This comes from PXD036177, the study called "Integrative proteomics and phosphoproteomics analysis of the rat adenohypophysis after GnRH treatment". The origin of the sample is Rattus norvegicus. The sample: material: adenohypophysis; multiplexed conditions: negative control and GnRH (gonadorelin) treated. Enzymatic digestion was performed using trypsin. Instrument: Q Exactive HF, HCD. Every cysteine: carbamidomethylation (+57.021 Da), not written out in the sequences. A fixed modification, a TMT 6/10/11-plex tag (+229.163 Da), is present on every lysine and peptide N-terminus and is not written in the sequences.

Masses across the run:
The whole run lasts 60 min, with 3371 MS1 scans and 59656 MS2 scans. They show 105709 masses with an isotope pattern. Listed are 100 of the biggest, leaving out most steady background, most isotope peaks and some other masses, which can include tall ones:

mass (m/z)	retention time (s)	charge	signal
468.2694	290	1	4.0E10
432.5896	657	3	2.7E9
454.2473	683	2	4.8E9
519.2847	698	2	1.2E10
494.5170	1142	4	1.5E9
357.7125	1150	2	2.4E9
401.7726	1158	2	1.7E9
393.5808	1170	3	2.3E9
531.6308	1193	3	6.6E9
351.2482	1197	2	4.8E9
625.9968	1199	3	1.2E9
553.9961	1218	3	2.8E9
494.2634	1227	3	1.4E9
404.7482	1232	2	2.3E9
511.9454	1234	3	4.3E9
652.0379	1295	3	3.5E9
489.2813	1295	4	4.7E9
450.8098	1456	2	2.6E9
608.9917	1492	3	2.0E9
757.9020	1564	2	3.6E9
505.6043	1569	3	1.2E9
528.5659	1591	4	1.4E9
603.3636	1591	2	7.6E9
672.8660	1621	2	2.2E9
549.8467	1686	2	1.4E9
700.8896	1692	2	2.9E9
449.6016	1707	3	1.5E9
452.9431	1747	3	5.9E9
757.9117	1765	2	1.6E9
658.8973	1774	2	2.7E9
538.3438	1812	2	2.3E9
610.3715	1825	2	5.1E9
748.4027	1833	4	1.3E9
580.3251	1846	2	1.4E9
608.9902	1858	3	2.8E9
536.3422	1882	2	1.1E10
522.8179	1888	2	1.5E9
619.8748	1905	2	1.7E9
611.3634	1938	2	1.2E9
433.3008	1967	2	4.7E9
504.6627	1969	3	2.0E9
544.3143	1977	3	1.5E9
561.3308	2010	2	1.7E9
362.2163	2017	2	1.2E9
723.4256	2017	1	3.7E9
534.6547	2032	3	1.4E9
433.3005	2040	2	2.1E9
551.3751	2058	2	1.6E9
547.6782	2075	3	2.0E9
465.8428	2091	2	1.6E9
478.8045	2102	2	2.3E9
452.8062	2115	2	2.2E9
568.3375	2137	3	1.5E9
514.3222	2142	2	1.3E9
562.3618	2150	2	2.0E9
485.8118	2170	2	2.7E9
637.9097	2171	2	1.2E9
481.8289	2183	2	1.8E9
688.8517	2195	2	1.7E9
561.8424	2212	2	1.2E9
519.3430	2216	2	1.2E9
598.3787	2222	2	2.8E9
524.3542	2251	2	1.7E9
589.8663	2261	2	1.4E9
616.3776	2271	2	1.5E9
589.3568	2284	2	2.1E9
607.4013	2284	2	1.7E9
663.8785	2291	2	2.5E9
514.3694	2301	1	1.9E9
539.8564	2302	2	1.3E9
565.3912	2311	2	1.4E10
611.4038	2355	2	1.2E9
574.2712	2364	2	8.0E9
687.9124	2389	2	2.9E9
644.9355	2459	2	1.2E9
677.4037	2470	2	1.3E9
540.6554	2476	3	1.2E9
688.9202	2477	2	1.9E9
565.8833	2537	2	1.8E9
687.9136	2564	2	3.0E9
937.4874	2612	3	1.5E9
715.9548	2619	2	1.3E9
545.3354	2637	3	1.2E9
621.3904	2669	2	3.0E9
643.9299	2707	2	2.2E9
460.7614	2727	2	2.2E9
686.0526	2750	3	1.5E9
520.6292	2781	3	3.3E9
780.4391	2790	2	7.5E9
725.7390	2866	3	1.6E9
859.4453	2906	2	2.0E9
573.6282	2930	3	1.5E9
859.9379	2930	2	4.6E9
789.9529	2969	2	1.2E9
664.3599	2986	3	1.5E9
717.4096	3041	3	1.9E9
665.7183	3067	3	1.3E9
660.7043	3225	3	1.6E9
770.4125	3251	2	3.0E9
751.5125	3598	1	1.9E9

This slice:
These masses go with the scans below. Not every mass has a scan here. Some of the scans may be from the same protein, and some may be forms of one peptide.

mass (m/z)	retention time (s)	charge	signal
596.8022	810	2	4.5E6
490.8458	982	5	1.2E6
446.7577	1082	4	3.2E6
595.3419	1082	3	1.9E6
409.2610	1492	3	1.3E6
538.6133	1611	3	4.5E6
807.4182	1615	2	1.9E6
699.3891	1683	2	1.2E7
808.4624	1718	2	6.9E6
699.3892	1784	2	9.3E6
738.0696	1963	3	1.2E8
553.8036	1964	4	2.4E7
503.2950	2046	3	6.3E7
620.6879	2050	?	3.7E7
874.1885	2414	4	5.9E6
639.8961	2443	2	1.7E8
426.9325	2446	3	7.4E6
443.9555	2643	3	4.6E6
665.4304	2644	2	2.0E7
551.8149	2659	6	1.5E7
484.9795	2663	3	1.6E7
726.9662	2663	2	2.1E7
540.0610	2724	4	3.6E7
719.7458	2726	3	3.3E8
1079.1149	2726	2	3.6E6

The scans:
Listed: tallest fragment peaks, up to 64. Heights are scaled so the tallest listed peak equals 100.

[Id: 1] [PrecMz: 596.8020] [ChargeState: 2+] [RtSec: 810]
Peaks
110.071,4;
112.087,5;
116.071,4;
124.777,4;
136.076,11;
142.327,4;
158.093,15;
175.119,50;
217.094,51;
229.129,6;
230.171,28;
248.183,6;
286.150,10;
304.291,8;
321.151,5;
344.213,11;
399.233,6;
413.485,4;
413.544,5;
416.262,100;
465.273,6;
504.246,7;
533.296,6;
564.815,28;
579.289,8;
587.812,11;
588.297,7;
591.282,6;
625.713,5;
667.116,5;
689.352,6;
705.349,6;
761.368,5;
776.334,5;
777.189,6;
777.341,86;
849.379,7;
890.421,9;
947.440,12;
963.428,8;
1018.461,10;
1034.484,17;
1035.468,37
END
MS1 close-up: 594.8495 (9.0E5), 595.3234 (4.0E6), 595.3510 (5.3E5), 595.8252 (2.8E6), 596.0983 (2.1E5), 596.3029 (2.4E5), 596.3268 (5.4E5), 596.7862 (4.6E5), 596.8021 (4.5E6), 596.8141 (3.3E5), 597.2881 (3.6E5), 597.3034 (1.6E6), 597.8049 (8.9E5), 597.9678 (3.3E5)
Ion assignments: 175.119 is y1 | 416.262 is y4 | 689.352 is y7 | 849.379 is y8 | 344.213 is b1 | 504.246 is b2 | 591.282 is b3 | 777.341 is b5 | 890.421 is b6 | 947.440 is b7 | 158.093 is y1-NH3 | 229.129 is y2-NH3 | 286.150 is y3-NH3 | 399.233 is y4-NH3 | 588.297 is prec-NH3++ | 112.087 is imm. R-NH3 | 230.171 is whole tag
Plausible peptides:
1. NCSADLGAR 0.99
Protein: Plexin-B1 (Plxnb1, D3ZDX5)

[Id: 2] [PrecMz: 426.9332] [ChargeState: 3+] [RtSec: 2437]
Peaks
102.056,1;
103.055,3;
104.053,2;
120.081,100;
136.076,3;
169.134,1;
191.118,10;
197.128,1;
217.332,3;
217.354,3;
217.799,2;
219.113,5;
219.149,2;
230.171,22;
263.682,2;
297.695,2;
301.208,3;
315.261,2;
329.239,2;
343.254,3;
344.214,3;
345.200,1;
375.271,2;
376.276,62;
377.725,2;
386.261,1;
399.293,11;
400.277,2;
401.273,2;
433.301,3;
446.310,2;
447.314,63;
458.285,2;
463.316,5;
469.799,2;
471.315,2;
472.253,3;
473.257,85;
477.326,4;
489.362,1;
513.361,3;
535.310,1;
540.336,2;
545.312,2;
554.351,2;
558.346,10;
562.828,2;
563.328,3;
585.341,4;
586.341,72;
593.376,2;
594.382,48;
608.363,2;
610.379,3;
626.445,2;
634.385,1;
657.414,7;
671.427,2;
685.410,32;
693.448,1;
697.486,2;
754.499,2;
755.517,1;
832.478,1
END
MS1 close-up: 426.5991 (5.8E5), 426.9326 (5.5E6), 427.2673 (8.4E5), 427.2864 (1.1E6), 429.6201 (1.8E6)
Ion assignments: 376.276 is y1 | 447.314 is y2 | 594.382 is y3 | 297.695 is y3++ | 693.448 is y4 | 301.208 is b1 | 473.257 is b3 | 586.341 is b4 | 685.410 is b5 | 832.478 is b6 | 558.346 is a4 | 657.414 is a5 | 191.118 is int FA-CO | 219.113 is int FA | 120.081 is imm. F | 230.171 is whole tag
Plausible peptides:
1. AGDLVFAK 0.99
Protein: Hepatoma-derived growth factor-related protein 3 (Hdgfl3, Q923W4)

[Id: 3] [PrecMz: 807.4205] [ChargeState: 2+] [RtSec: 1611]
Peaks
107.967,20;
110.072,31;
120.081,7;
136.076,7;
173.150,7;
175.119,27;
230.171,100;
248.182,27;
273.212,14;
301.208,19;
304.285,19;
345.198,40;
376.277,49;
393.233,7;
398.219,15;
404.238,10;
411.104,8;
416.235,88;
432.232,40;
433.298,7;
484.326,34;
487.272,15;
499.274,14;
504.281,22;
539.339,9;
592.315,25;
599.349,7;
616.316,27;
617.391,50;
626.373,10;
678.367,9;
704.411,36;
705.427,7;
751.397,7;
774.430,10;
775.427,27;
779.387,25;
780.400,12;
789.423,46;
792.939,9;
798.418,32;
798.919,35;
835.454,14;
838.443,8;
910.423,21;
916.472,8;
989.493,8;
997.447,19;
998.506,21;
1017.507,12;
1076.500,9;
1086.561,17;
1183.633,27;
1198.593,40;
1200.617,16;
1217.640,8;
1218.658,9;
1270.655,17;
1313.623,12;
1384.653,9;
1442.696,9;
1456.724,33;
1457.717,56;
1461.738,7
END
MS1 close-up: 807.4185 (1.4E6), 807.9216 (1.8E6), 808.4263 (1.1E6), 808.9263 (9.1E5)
Ion assignments: 376.277 is y1 | 433.298 is y2 | 617.391 is y4 | 704.411 is y5 | 835.454 is y6 | 998.506 is y7 | 1198.593 is y9 | 1313.623 is y10 | 301.208 is b1 | 416.235 is b2 | 487.272 is b3 | 616.316 is b4 | 779.387 is b5 | 910.423 is b6 | 997.447 is b7 | 398.219 is b2-H2O | 1076.500 is b8-H2O | 273.212 is a1 | 798.418 is prec-H2O++ | 136.076 is imm. Y | 230.171 is whole tag | 798.919 is prec-H2O++ 13C
Plausible peptides:
1. AN[Deamidated]AEYMSPSGK 0.99
Protein: Metaxin 2 (Mtx2, A0A8I5ZX94)

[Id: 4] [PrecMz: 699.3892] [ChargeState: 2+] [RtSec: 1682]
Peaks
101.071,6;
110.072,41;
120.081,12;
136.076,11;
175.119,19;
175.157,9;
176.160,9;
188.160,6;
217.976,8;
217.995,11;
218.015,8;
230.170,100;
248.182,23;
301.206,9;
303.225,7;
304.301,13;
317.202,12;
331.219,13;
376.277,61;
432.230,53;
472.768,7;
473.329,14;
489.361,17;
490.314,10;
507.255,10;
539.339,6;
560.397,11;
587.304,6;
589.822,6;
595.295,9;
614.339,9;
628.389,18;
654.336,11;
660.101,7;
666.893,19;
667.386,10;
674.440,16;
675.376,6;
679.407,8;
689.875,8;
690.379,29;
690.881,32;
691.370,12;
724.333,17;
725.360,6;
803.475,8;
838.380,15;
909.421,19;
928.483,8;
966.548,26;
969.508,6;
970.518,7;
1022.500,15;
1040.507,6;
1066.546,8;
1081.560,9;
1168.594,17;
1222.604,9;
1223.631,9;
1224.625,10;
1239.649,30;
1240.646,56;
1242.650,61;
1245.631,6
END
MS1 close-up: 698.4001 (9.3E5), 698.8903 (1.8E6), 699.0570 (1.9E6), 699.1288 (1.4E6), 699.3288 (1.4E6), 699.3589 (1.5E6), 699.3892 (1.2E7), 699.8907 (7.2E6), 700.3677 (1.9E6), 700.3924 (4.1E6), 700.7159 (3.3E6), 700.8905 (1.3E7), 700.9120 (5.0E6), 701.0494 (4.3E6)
Ion assignments: 376.277 is y1 | 489.361 is y2 | 560.397 is y3 | 674.440 is y4 | 966.548 is y6 | 317.202 is b1 | 432.230 is b2 | 595.295 is b3 | 724.333 is b4 | 838.380 is b5 | 909.421 is b6 | 1022.500 is b7 | 690.379 is prec-H2O++ | 690.881 is prec-NH3++ | 136.076 is imm. Y | 230.170 is whole tag
Plausible peptides:
1. SN[Deamidated]YENALK 0.99
Protein: Tetraspanin (Tspan6, A0A8I6A7Q5)

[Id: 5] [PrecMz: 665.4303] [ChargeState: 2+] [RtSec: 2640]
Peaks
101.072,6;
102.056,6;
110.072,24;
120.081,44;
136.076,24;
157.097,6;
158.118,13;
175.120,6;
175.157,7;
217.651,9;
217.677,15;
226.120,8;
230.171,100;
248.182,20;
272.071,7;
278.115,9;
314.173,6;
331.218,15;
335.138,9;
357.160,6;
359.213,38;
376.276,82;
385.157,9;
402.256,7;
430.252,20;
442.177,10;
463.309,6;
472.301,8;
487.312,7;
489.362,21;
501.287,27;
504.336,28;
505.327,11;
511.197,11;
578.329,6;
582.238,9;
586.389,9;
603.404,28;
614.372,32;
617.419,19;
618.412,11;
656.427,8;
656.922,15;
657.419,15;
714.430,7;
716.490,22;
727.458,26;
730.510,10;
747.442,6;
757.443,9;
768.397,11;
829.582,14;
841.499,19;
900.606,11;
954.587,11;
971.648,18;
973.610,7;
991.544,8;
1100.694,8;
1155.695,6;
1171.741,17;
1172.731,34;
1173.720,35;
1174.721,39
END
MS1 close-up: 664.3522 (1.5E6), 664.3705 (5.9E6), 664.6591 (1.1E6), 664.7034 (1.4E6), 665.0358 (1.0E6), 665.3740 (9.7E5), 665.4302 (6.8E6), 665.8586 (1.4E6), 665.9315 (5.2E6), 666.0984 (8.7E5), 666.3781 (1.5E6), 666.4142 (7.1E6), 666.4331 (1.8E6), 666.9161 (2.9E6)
Ion assignments: 376.276 is y1 | 489.362 is y2 | 603.404 is y3 | 716.490 is y4 | 829.582 is y5 | 900.606 is y6 | 971.648 is y7 | 359.213 is b1 | 430.252 is b2 | 501.287 is b3 | 614.372 is b4 | 727.458 is b5 | 841.499 is b6 | 954.587 is b7 | 331.218 is a1 | 402.256 is a2 | 656.427 is prec-H2O++ | 656.922 is prec-NH3++ | 102.056 is imm. E | 230.171 is whole tag | 657.419 is prec-NH3++ 13C
Plausible peptides:
1. EAALLNLK 0.99
Protein: Large ribosomal subunit protein mL44 (Mrpl44, A6JW80)

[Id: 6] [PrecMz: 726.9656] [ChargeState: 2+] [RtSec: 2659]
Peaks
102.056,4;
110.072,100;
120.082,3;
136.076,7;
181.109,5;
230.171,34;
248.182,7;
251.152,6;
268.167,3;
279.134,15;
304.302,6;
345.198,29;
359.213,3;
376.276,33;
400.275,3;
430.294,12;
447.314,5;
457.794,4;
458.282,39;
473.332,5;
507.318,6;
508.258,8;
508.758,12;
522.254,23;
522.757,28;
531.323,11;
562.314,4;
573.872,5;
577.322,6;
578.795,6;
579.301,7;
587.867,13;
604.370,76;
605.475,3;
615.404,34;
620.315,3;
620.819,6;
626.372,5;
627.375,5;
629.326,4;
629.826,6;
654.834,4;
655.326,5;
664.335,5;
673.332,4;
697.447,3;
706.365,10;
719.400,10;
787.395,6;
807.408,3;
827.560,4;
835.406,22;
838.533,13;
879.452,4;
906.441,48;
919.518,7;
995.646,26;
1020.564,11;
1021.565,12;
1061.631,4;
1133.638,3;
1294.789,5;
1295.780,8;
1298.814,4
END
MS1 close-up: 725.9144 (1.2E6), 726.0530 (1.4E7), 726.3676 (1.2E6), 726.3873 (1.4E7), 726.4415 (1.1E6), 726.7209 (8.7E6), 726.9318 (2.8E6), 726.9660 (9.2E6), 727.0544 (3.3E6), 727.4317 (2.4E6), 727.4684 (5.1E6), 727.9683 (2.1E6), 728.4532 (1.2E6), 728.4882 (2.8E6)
Ion assignments: 376.276 is y1 | 447.314 is y2 | 615.404 is y4 | 827.560 is y6 | 995.646 is y8 | 345.198 is b1 | 458.282 is b2 | 626.372 is b4 | 838.533 is b6 | 268.167 is int PAV | 230.171 is whole tag
Plausible peptides:
1. DIPAVLPAAK 0.99
Protein: Protein YIPF3 (Yipf3, Q6TUD4)

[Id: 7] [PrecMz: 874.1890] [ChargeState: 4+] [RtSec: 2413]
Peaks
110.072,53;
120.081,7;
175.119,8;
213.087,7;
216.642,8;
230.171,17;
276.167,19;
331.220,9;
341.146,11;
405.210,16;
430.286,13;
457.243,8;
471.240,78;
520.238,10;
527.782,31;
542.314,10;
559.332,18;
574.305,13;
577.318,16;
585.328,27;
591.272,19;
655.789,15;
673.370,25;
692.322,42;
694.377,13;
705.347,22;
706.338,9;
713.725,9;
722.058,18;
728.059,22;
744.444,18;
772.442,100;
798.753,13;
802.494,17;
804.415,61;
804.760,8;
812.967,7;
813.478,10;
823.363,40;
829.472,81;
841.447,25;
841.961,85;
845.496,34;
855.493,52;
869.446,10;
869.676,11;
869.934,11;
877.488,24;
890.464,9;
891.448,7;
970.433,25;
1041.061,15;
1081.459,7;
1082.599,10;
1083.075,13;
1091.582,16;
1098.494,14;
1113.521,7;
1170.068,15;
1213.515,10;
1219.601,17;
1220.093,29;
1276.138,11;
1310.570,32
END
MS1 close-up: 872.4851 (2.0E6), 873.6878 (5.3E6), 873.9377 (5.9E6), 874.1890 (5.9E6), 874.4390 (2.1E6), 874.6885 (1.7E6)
Ion assignments: 175.119 is y1 | 276.167 is y2 | 405.210 is y3 | 520.238 is y4 | 591.272 is y5 | 692.322 is y6 | 823.363 is y7 | 970.433 is y8 | 1098.494 is y9 | 1213.515 is y10 | 1310.570 is y11 | 655.789 is y11++ | 1170.068 is y18++ | 1219.601 is y19++ | 1276.138 is y20++ | 574.305 is b3 | 705.347 is b4 | 804.415 is b5 | 471.240 is b6++ | 527.782 is b7++ | 577.318 is b8++ | 812.967 is b10++ | 542.314 is b10+++ | 877.488 is b11++ | 585.328 is b11+++ | 1041.061 is b14++ | 694.377 is b14+++ | 1091.582 is b15++ | 728.059 is b15+++ | 798.753 is b17+++ | 841.447 is b18+++ | 890.464 is b19+++ | 1081.459 is y9-NH3 | 1083.075 is b15-NH3++ | 213.087 is int PD | 341.146 is int PDQ | 110.072 is imm. H | 120.081 is imm. F | 230.171 is whole tag | 1220.093 is y19++ 13C
Plausible peptides:
1. SQEMVHLVNKEPTETPDQFMTADETR selected as M+2 0.99
Protein: CD44 antigen (Cd44, P26051)

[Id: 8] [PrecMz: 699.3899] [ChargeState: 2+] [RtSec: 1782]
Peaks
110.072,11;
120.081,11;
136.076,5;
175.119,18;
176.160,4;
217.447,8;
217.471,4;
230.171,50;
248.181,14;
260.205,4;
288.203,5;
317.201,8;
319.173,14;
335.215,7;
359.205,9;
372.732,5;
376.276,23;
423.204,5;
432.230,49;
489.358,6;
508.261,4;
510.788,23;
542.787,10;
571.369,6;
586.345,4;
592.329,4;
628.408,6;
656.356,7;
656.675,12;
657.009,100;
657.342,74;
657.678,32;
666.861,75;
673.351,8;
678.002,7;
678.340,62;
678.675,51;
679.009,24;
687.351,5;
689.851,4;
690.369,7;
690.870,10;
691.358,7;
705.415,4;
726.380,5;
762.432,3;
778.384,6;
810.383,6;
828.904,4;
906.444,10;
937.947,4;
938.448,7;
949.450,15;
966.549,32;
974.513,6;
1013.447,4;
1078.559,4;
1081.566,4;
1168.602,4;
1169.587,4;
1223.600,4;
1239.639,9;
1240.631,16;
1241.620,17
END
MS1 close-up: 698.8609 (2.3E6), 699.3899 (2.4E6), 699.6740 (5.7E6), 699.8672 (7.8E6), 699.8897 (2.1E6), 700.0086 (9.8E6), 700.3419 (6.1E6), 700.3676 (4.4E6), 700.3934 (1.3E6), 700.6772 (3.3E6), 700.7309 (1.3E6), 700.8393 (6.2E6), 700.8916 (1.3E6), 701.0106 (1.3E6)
Ion assignments: 376.276 is y1 | 489.358 is y2 | 966.549 is y6 | 1081.566 is y7 | 317.201 is b1 | 432.230 is b2 | 690.369 is prec-H2O++ | 690.870 is prec-NH3++ | 136.076 is imm. Y | 230.171 is whole tag
Plausible peptides:
1. SN[Deamidated]YENALK 0.25
2. another sequence or form 0.75
Protein: Tetraspanin (Tspan6, A0A8I6A7Q5), if the peptide is right

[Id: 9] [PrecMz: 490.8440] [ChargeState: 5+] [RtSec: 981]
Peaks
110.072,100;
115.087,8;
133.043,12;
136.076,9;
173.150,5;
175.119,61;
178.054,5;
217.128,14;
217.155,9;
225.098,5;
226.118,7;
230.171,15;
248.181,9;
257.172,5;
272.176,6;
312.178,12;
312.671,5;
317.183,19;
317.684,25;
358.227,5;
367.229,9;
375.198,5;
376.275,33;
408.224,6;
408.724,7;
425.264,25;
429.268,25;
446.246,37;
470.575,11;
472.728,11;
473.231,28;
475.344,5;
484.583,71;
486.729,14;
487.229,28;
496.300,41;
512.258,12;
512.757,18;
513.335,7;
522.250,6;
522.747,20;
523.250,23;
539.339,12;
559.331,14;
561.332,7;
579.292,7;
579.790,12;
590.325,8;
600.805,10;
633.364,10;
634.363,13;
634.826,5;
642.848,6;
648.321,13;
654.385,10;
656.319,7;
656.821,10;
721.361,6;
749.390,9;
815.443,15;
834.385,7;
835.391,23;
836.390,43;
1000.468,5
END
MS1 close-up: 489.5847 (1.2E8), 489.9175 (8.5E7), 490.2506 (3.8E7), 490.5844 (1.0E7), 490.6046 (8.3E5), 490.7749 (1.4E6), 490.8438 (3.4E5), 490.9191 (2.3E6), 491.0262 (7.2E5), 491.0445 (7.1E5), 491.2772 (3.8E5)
Ion assignments: 376.275 is y1 | 513.335 is y2 | 257.172 is y2++ | 600.805 is y8++ | 367.229 is b1 | 312.671 is b3++ | 1000.468 is b6 | 110.072 is imm. H | 136.076 is imm. Y | 230.171 is whole tag
Plausible peptides:
1. HQEFDNHINSYDHAHK 0.90
Protein: G patch domain containing 8 (Gpatch8, A0A8I6G8E6)
Apparently also in the isolation window: TDLCDHALHR (3+), giving 175.119 is y1 | 312.178 is y2 | 425.264 is y3 | 446.246 is b2 | 496.300 is y4 | 559.331 is b3 | 834.385 is b5

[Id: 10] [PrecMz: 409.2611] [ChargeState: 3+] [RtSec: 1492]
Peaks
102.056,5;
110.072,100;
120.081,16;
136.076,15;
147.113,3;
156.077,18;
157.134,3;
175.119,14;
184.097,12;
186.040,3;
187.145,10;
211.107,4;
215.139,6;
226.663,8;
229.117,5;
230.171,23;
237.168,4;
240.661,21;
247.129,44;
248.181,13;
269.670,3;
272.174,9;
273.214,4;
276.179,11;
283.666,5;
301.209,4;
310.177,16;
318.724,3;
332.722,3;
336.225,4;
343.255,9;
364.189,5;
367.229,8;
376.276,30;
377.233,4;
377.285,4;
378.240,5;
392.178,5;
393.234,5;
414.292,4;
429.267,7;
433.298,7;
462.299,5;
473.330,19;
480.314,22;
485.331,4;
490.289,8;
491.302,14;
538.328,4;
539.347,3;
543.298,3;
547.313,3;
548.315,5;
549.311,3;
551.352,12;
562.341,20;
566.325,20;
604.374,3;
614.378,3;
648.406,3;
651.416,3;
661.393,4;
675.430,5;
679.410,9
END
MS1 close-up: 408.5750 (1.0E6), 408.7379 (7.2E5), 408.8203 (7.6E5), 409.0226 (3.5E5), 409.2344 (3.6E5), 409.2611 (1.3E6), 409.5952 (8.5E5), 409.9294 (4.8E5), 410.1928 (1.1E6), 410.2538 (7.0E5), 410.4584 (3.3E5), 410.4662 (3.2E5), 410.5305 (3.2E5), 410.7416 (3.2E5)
Ion assignments: 376.276 is y1 | 491.302 is y2 | 562.341 is y3 | 675.430 is y4 | 343.255 is b1 | 480.314 is b2 | 240.661 is b2++ | 551.352 is b3 | 276.179 is b3++ | 332.722 is b4++ | 462.299 is b2-H2O | 110.072 is imm. H | 230.171 is whole tag
Plausible peptides:
1. LHALADK 0.85
2. another sequence or form 0.15
Protein: Apolipoprotein L 7a like 1 (Apol7al1, A0A0G2JXY3)

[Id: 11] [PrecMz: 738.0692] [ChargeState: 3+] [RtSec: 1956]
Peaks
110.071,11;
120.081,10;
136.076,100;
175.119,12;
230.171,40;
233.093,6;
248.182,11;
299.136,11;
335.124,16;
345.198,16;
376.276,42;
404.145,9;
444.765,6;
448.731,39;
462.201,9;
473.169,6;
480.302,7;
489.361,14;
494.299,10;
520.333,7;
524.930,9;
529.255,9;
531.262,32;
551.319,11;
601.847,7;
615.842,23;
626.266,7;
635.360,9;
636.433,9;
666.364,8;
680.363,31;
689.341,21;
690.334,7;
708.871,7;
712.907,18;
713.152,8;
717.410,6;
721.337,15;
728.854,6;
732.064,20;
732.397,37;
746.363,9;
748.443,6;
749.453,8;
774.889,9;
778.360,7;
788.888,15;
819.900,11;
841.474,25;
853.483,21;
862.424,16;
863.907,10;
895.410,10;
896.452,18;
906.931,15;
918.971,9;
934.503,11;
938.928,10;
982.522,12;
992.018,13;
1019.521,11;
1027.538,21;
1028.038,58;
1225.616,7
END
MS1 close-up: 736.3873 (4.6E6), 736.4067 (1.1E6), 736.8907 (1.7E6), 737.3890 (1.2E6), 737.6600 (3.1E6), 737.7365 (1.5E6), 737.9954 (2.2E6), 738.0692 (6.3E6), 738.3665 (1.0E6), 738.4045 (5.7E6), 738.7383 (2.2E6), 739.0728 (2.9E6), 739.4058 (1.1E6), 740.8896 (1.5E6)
Ion assignments: 376.276 is y1 | 489.361 is y2 | 636.433 is y3 | 853.483 is y5 | 982.522 is y6 | 1225.616 is y8 | 841.474 is y10++ | 934.503 is y12++ | 345.198 is b1 | 531.262 is b3 | 444.765 is b4++ | 494.299 is b5++ | 551.319 is b6++ | 615.842 is b7++ | 680.363 is b8++ | 708.871 is b9++ | 788.888 is b10++ | 862.424 is b11++ | 918.971 is b12++ | 732.064 is prec-H2O+++ | 732.397 is prec-NH3+++ | 120.081 is imm. F | 230.171 is whole tag
Plausible peptides:
1. DADKVNEEGCFIK 0.99
Protein: Tetraspanin (Tspan6, A0A8I6A7Q5)

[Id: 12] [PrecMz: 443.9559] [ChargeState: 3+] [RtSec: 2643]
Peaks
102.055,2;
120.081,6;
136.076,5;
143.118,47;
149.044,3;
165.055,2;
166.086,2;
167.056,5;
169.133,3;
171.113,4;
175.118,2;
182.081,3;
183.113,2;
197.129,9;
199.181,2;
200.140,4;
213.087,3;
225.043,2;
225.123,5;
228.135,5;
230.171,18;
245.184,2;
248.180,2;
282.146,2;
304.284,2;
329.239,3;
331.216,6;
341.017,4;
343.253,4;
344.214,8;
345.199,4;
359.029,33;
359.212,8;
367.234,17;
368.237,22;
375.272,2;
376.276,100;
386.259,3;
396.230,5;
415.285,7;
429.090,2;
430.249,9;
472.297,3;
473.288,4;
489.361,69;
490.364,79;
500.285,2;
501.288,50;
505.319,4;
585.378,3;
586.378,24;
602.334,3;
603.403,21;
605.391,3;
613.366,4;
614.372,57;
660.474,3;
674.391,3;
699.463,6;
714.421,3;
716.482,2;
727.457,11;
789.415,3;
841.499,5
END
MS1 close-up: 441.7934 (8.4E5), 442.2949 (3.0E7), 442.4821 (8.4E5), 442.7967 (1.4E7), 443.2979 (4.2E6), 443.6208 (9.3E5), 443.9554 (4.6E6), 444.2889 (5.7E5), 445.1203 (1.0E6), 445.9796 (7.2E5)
Same neutral mass as scan 5, at another charge and at about the same time. The peaks in common include that scan's b3, b4, b5, b6, y1, y2, y3 and y4.
Ion assignments: 376.276 is y1 | 489.361 is y2 | 245.184 is y2++ | 603.403 is y3 | 716.482 is y4 | 415.285 is y5++ | 359.212 is b1 | 430.249 is b2 | 501.288 is b3 | 614.372 is b4 | 727.457 is b5 | 841.499 is b6 | 586.378 is y3-NH3 | 699.463 is y4-NH3 | 331.216 is a1 | 473.288 is a3 | 200.140 is int LN-CO | 228.135 is int LN | 102.055 is imm. E | 230.171 is whole tag
Plausible peptides:
1. EAALLNLK 0.99
Protein: Large ribosomal subunit protein mL44 (Mrpl44, A6JW80)

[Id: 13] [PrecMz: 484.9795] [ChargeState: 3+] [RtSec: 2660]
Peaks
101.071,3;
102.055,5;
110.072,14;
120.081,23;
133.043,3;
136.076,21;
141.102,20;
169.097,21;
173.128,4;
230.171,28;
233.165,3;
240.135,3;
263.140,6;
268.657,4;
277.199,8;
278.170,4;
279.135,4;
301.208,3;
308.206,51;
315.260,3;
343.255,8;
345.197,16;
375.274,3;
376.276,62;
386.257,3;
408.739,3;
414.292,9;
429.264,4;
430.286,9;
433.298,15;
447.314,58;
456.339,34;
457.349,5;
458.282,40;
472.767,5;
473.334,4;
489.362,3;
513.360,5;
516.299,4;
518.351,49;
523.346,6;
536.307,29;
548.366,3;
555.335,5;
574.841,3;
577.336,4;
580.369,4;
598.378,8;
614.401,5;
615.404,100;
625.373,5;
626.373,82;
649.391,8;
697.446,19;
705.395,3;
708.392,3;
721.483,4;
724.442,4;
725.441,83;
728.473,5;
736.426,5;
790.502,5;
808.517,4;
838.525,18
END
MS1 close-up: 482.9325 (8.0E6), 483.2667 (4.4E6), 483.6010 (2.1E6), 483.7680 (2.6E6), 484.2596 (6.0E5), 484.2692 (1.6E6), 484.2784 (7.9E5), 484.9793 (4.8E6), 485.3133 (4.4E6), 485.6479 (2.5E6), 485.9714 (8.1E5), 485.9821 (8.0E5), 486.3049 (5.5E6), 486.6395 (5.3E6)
The same neutral mass as scan 6, at another charge and at about the same time. Shared peaks include scan 6's b1, b2, b4, b6, y1, y2 and y4.
Ion assignments: 376.276 is y1 | 447.314 is y2 | 518.351 is y3 | 615.404 is y4 | 308.206 is y4++ | 345.197 is b1 | 458.282 is b2 | 555.335 is b3 | 626.373 is b4 | 725.441 is b5 | 838.525 is b6 | 598.378 is y4-NH3 | 430.286 is a2 | 697.446 is a5 | 141.102 is int PA-CO | 169.097 is int PA | 240.135 is int PAA | 230.171 is whole tag
Plausible peptides:
1. DIPAVLPAAK 0.99
Protein: Protein YIPF3 (Yipf3, Q6TUD4)

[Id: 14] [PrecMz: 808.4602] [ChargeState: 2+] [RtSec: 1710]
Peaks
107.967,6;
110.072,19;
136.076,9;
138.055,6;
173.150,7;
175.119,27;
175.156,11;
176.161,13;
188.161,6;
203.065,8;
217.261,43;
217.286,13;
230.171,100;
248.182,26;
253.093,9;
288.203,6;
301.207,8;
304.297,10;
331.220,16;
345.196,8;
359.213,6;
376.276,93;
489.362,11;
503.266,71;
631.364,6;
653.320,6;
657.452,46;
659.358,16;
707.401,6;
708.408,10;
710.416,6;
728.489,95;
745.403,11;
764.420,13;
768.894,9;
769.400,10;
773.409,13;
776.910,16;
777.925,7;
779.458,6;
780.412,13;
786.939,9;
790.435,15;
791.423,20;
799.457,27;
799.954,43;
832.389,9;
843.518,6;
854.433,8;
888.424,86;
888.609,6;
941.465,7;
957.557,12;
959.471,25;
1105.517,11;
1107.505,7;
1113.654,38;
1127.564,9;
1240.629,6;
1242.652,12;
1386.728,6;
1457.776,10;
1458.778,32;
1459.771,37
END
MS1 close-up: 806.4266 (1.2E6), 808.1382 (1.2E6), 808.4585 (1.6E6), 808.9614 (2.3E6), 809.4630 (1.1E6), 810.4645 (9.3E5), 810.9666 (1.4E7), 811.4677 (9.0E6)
Ion assignments: no assignments
Plausible peptides: not identified

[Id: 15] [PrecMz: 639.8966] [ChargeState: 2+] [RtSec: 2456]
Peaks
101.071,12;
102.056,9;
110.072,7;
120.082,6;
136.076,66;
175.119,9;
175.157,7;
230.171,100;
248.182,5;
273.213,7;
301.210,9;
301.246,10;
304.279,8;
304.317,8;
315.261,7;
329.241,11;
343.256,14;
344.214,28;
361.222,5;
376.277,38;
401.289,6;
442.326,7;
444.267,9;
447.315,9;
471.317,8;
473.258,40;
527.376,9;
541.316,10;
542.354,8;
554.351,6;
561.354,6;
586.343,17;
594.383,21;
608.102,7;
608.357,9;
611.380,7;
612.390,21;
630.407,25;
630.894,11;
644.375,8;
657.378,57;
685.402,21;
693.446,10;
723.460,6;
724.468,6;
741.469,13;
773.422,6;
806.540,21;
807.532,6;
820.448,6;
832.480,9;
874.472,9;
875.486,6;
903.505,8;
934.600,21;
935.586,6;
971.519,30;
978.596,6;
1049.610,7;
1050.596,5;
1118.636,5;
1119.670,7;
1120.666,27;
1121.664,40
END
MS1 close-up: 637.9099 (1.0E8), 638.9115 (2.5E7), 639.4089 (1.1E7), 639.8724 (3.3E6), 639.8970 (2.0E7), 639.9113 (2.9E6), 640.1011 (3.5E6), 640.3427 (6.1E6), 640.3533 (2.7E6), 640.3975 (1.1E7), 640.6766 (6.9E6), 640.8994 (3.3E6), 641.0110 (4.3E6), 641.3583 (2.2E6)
The same neutral mass as scan 2, in a different charge state and at about the same time. The peaks in common include that scan's b3, b4, b5, b6, y1, y2, y3 and y4.
Ion assignments: 376.277 is y1 | 447.315 is y2 | 594.383 is y3 | 693.446 is y4 | 806.540 is y5 | 978.596 is y7 | 301.210 is b1 | 473.258 is b3 | 586.343 is b4 | 685.402 is b5 | 832.480 is b6 | 903.505 is b7 | 273.213 is a1 | 630.894 is prec-H2O++ | 120.082 is imm. F | 230.171 is whole tag
Plausible peptides:
1. AGDLVFAK 0.99
Protein: Hepatoma-derived growth factor-related protein 3 (Hdgfl3, Q923W4)

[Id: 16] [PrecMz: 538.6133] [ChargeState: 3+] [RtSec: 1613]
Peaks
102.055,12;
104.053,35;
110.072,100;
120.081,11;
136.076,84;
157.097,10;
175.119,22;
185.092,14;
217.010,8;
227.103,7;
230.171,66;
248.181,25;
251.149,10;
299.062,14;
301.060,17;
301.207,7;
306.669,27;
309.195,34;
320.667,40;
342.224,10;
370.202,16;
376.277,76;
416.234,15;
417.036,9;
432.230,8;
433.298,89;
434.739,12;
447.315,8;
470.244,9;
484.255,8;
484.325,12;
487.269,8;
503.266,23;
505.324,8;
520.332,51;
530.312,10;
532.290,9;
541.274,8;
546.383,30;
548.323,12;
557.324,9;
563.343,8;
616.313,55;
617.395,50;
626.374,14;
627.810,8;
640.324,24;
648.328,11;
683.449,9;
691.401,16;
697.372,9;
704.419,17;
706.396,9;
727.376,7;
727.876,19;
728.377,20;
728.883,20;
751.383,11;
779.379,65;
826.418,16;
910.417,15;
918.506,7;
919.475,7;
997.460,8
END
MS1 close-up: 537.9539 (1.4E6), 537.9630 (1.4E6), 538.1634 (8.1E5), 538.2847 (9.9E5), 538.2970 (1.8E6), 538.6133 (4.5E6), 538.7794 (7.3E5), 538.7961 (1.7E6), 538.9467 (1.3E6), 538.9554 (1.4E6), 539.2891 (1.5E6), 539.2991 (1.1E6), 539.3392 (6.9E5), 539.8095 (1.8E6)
Same neutral mass as scan 3, at another charge and at about the same time. The peaks in common include that scan's b3, b4, b5, b6, b7, y1, y2 and y5.
Ion assignments: 376.277 is y1 | 433.298 is y2 | 520.332 is y3 | 309.195 is y4++ | 704.419 is y5 | 301.207 is b1 | 416.234 is b2 | 487.269 is b3 | 616.313 is b4 | 779.379 is b5 | 910.417 is b6 | 997.460 is b7 | 470.244 is b3-NH3 | 751.383 is a5 | 157.097 is int SP-CO | 185.092 is int SP | 102.055 is imm. E | 104.053 is imm. M | 136.076 is imm. Y | 230.171 is whole tag
Plausible peptides:
1. AN[Deamidated]AEYMSPSGK 0.99
Protein: Metaxin 2 (Mtx2, A0A8I5ZX94)

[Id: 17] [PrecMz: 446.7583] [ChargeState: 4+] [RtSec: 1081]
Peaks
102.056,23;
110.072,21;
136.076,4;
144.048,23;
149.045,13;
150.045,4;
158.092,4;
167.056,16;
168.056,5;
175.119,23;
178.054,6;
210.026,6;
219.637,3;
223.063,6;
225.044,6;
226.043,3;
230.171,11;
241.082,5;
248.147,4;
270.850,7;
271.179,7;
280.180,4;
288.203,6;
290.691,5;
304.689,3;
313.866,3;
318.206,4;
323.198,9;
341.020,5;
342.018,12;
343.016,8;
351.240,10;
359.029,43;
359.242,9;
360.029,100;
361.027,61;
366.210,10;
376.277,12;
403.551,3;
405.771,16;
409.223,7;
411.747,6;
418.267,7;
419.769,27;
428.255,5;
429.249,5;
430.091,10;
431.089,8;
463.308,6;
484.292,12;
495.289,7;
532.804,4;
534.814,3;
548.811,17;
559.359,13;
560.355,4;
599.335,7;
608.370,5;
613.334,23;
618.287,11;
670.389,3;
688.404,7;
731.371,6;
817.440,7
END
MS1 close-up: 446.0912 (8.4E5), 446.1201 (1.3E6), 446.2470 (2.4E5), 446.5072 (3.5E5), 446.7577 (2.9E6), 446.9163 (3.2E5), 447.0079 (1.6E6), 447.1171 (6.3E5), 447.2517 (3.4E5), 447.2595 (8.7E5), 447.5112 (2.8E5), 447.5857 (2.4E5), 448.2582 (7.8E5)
Ion assignments: 175.119 is y1 | 288.203 is y2 | 359.242 is y3 | 559.359 is y5 | 280.180 is y5++ | 688.404 is y6 | 817.440 is y7 | 409.223 is y7++ | 351.240 is b2++ | 419.769 is b3++ | 484.292 is b4++ | 323.198 is b4+++ | 548.811 is b5++ | 366.210 is b5+++ | 613.334 is b6++ | 158.092 is y1-NH3 | 271.179 is y2-NH3 | 428.255 is y4-H2O | 429.249 is y4-NH3 | 670.389 is y6-H2O | 102.056 is imm. E | 110.072 is imm. H | 230.171 is whole tag
Plausible peptides:
1. KNHEEEISALR 0.99
Protein: Keratin, type I cytoskeletal 19 (Krt19, Q63279) (or a close relative)
Apparently also in the isolation window: AHGLLAEENR (3+), giving 495.289 is b3 | 608.370 is b4 | 618.287 is y5 | 731.371 is y6

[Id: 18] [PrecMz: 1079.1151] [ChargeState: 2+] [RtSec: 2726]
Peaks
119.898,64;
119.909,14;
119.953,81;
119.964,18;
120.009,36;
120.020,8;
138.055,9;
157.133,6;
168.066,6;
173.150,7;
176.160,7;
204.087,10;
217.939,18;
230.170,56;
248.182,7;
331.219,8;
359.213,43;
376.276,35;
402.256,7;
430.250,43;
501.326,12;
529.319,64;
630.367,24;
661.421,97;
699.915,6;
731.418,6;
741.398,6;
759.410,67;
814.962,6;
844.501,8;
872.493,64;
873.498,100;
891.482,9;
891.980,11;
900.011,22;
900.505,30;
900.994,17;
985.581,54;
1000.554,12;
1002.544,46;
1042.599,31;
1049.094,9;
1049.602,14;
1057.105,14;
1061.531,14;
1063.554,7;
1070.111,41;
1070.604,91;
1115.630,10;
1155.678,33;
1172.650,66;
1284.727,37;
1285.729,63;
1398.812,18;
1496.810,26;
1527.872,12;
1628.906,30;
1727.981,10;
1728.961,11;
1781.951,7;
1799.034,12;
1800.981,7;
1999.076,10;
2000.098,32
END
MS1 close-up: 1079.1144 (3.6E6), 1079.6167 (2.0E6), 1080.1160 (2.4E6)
Ion assignments: 376.276 is y1 | 661.421 is y3 | 873.498 is y5 | 1002.544 is y6 | 1115.630 is y7 | 1172.650 is y8 | 1285.729 is y9 | 1398.812 is y10 | 699.915 is y10++ | 1527.872 is y11 | 1628.906 is y12 | 814.962 is y12++ | 1727.981 is y13 | 1799.034 is y14 | 900.011 is y14++ | 359.213 is b1 | 430.250 is b2 | 529.319 is b3 | 630.367 is b4 | 759.410 is b5 | 872.493 is b6 | 985.581 is b7 | 1042.599 is b8 | 1155.678 is b9 | 1284.727 is b10 | 1496.810 is b12 | 1781.951 is b14 | 891.482 is b14++ | 741.398 is b5-H2O | 331.219 is a1 | 402.256 is a2 | 501.326 is a3 | 731.418 is a5 | 844.501 is a6 | 1070.111 is prec-H2O++ | 1070.604 is prec-NH3++ | 230.170 is whole tag | 891.980 is b14++ 13C | 900.505 is y14++ 13C
Plausible peptides:
1. EAVTEILGIEPDREK 0.99
Protein: Translin (Tsn, E9PT79)

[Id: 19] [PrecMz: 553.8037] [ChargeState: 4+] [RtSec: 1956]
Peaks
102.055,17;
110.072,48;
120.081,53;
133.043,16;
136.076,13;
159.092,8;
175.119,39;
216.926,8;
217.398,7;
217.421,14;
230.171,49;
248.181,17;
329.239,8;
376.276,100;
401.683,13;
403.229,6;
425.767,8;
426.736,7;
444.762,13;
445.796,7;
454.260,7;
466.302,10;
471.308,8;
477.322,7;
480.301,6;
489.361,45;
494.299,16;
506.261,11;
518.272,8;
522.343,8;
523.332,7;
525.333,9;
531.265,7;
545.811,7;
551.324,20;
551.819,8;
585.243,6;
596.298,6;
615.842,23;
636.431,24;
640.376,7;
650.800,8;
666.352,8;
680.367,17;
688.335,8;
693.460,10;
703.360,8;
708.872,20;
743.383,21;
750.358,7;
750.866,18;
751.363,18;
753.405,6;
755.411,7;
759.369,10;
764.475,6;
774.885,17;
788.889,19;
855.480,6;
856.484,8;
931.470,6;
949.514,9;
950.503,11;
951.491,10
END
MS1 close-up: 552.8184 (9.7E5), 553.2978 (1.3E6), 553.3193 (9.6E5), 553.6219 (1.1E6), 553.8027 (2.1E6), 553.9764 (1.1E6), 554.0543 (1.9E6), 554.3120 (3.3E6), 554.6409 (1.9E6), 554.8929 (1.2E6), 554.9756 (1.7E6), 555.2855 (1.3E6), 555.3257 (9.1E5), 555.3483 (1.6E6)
The same neutral mass as scan 11, at another charge and at about the same time. Recurring here: that scan's b6++, b7++, b8++, b9++, b10++, y1, y2 and y3.
Ion assignments: 376.276 is y1 | 489.361 is y2 | 636.431 is y3 | 531.265 is b3 | 444.762 is b4++ | 494.299 is b5++ | 551.324 is b6++ | 615.842 is b7++ | 680.367 is b8++ | 708.872 is b9++ | 788.889 is b10++ | 102.055 is imm. E | 120.081 is imm. F | 133.043 is imm. C(cam) | 230.171 is whole tag
Plausible peptides:
1. DADKVNEEGCFIK 0.99
Protein: Tetraspanin (Tspan6, A0A8I6A7Q5)

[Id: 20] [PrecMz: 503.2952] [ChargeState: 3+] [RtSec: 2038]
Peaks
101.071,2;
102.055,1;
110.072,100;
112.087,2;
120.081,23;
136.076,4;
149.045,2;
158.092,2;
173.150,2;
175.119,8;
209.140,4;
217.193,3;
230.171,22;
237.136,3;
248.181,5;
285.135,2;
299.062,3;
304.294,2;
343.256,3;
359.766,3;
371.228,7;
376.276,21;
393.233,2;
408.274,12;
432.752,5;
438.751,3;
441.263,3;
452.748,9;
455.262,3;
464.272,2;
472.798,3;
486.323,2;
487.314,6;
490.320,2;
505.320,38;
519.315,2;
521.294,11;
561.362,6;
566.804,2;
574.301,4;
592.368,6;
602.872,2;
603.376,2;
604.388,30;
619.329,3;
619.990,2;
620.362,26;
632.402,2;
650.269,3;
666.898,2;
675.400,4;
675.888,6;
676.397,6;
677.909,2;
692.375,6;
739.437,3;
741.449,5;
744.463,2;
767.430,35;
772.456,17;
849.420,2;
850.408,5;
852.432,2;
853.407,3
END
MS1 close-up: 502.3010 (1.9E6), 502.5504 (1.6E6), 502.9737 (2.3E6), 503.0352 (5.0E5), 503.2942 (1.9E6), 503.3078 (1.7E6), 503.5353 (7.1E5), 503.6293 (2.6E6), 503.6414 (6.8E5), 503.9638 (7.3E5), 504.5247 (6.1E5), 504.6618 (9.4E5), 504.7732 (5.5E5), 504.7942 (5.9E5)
Ion assignments: 376.276 is y1 | 505.320 is y2 | 604.388 is y3 | 741.449 is y4 | 371.228 is y4++ | 393.233 is b1 | 464.272 is b2 | 521.294 is b3 | 620.362 is b4 | 767.430 is b5 | 452.748 is b6++ | 566.804 is b8++ | 487.314 is y2-H2O | 592.368 is a4 | 739.437 is a5 | 209.140 is int HV-CO | 237.136 is int HV | 285.135 is int FH | 102.055 is imm. E | 110.072 is imm. H | 120.081 is imm. F | 136.076 is imm. Y | 230.171 is whole tag
Plausible peptides:
1. YAGVFHVEK 0.99
Protein: CD44 antigen (Cd44, P26051)

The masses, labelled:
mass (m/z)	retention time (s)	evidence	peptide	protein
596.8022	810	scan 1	NCSADLGAR	Plxnb1
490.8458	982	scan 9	HQEFDNHINSYDHAHK	Gpatch8
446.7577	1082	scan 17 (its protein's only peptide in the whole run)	KNHEEEISALR	Krt19 (or a close relative) (rests on one peptide)
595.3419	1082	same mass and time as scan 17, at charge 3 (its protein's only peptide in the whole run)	KNHEEEISALR	Krt19 (or a close relative) (rests on one peptide)
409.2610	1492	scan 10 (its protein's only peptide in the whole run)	LHALADK	Apol7al1 (rests on one peptide)
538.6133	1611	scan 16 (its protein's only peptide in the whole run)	AN[Deamidated]AEYMSPSGK	Mtx2 (rests on one peptide)
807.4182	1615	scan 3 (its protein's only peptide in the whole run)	AN[Deamidated]AEYMSPSGK	Mtx2 (rests on one peptide)
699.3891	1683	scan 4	SN[Deamidated]YENALK	Tspan6
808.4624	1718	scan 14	not assigned	-
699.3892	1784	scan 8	SN[Deamidated]YENALK (only a guess)	Tspan6, if the peptide is right
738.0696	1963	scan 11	DADKVNEEGCFIK	Tspan6
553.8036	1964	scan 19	DADKVNEEGCFIK	Tspan6
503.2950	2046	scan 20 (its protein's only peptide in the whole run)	YAGVFHVEK	Cd44 (rests on one peptide)
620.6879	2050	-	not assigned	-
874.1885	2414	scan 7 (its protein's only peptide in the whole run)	SQEMVHLVNKEPTETPDQFMTADETR selected as M+2	Cd44 (rests on one peptide)
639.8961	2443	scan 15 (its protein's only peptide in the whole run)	AGDLVFAK	Hdgfl3 (rests on one peptide)
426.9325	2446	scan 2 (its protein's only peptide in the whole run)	AGDLVFAK	Hdgfl3 (rests on one peptide)
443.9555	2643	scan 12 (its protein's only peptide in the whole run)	EAALLNLK	Mrpl44 (rests on one peptide)
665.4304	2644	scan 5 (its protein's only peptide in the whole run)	EAALLNLK	Mrpl44 (rests on one peptide)
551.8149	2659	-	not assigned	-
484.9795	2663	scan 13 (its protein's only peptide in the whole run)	DIPAVLPAAK	Yipf3 (rests on one peptide)
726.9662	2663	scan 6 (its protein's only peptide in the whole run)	DIPAVLPAAK	Yipf3 (rests on one peptide)
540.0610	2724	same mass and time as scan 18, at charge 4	EAVTEILGIEPDREK	Tsn
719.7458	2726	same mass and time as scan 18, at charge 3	EAVTEILGIEPDREK	Tsn
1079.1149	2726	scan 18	EAVTEILGIEPDREK	Tsn

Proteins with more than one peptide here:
- Scans 4, 11 and 19: 2 peptides of Tetraspanin (Tspan6, A0A8I6A7Q5). These scans cover residues 124-131 and 188-200 of its 245 residues. Scan 8 may belong here too.
- Scans 7 and 20: 2 peptides of CD44 antigen (Cd44, P26051). These scans cover residues 33-41 and 467-492 of its 503 residues.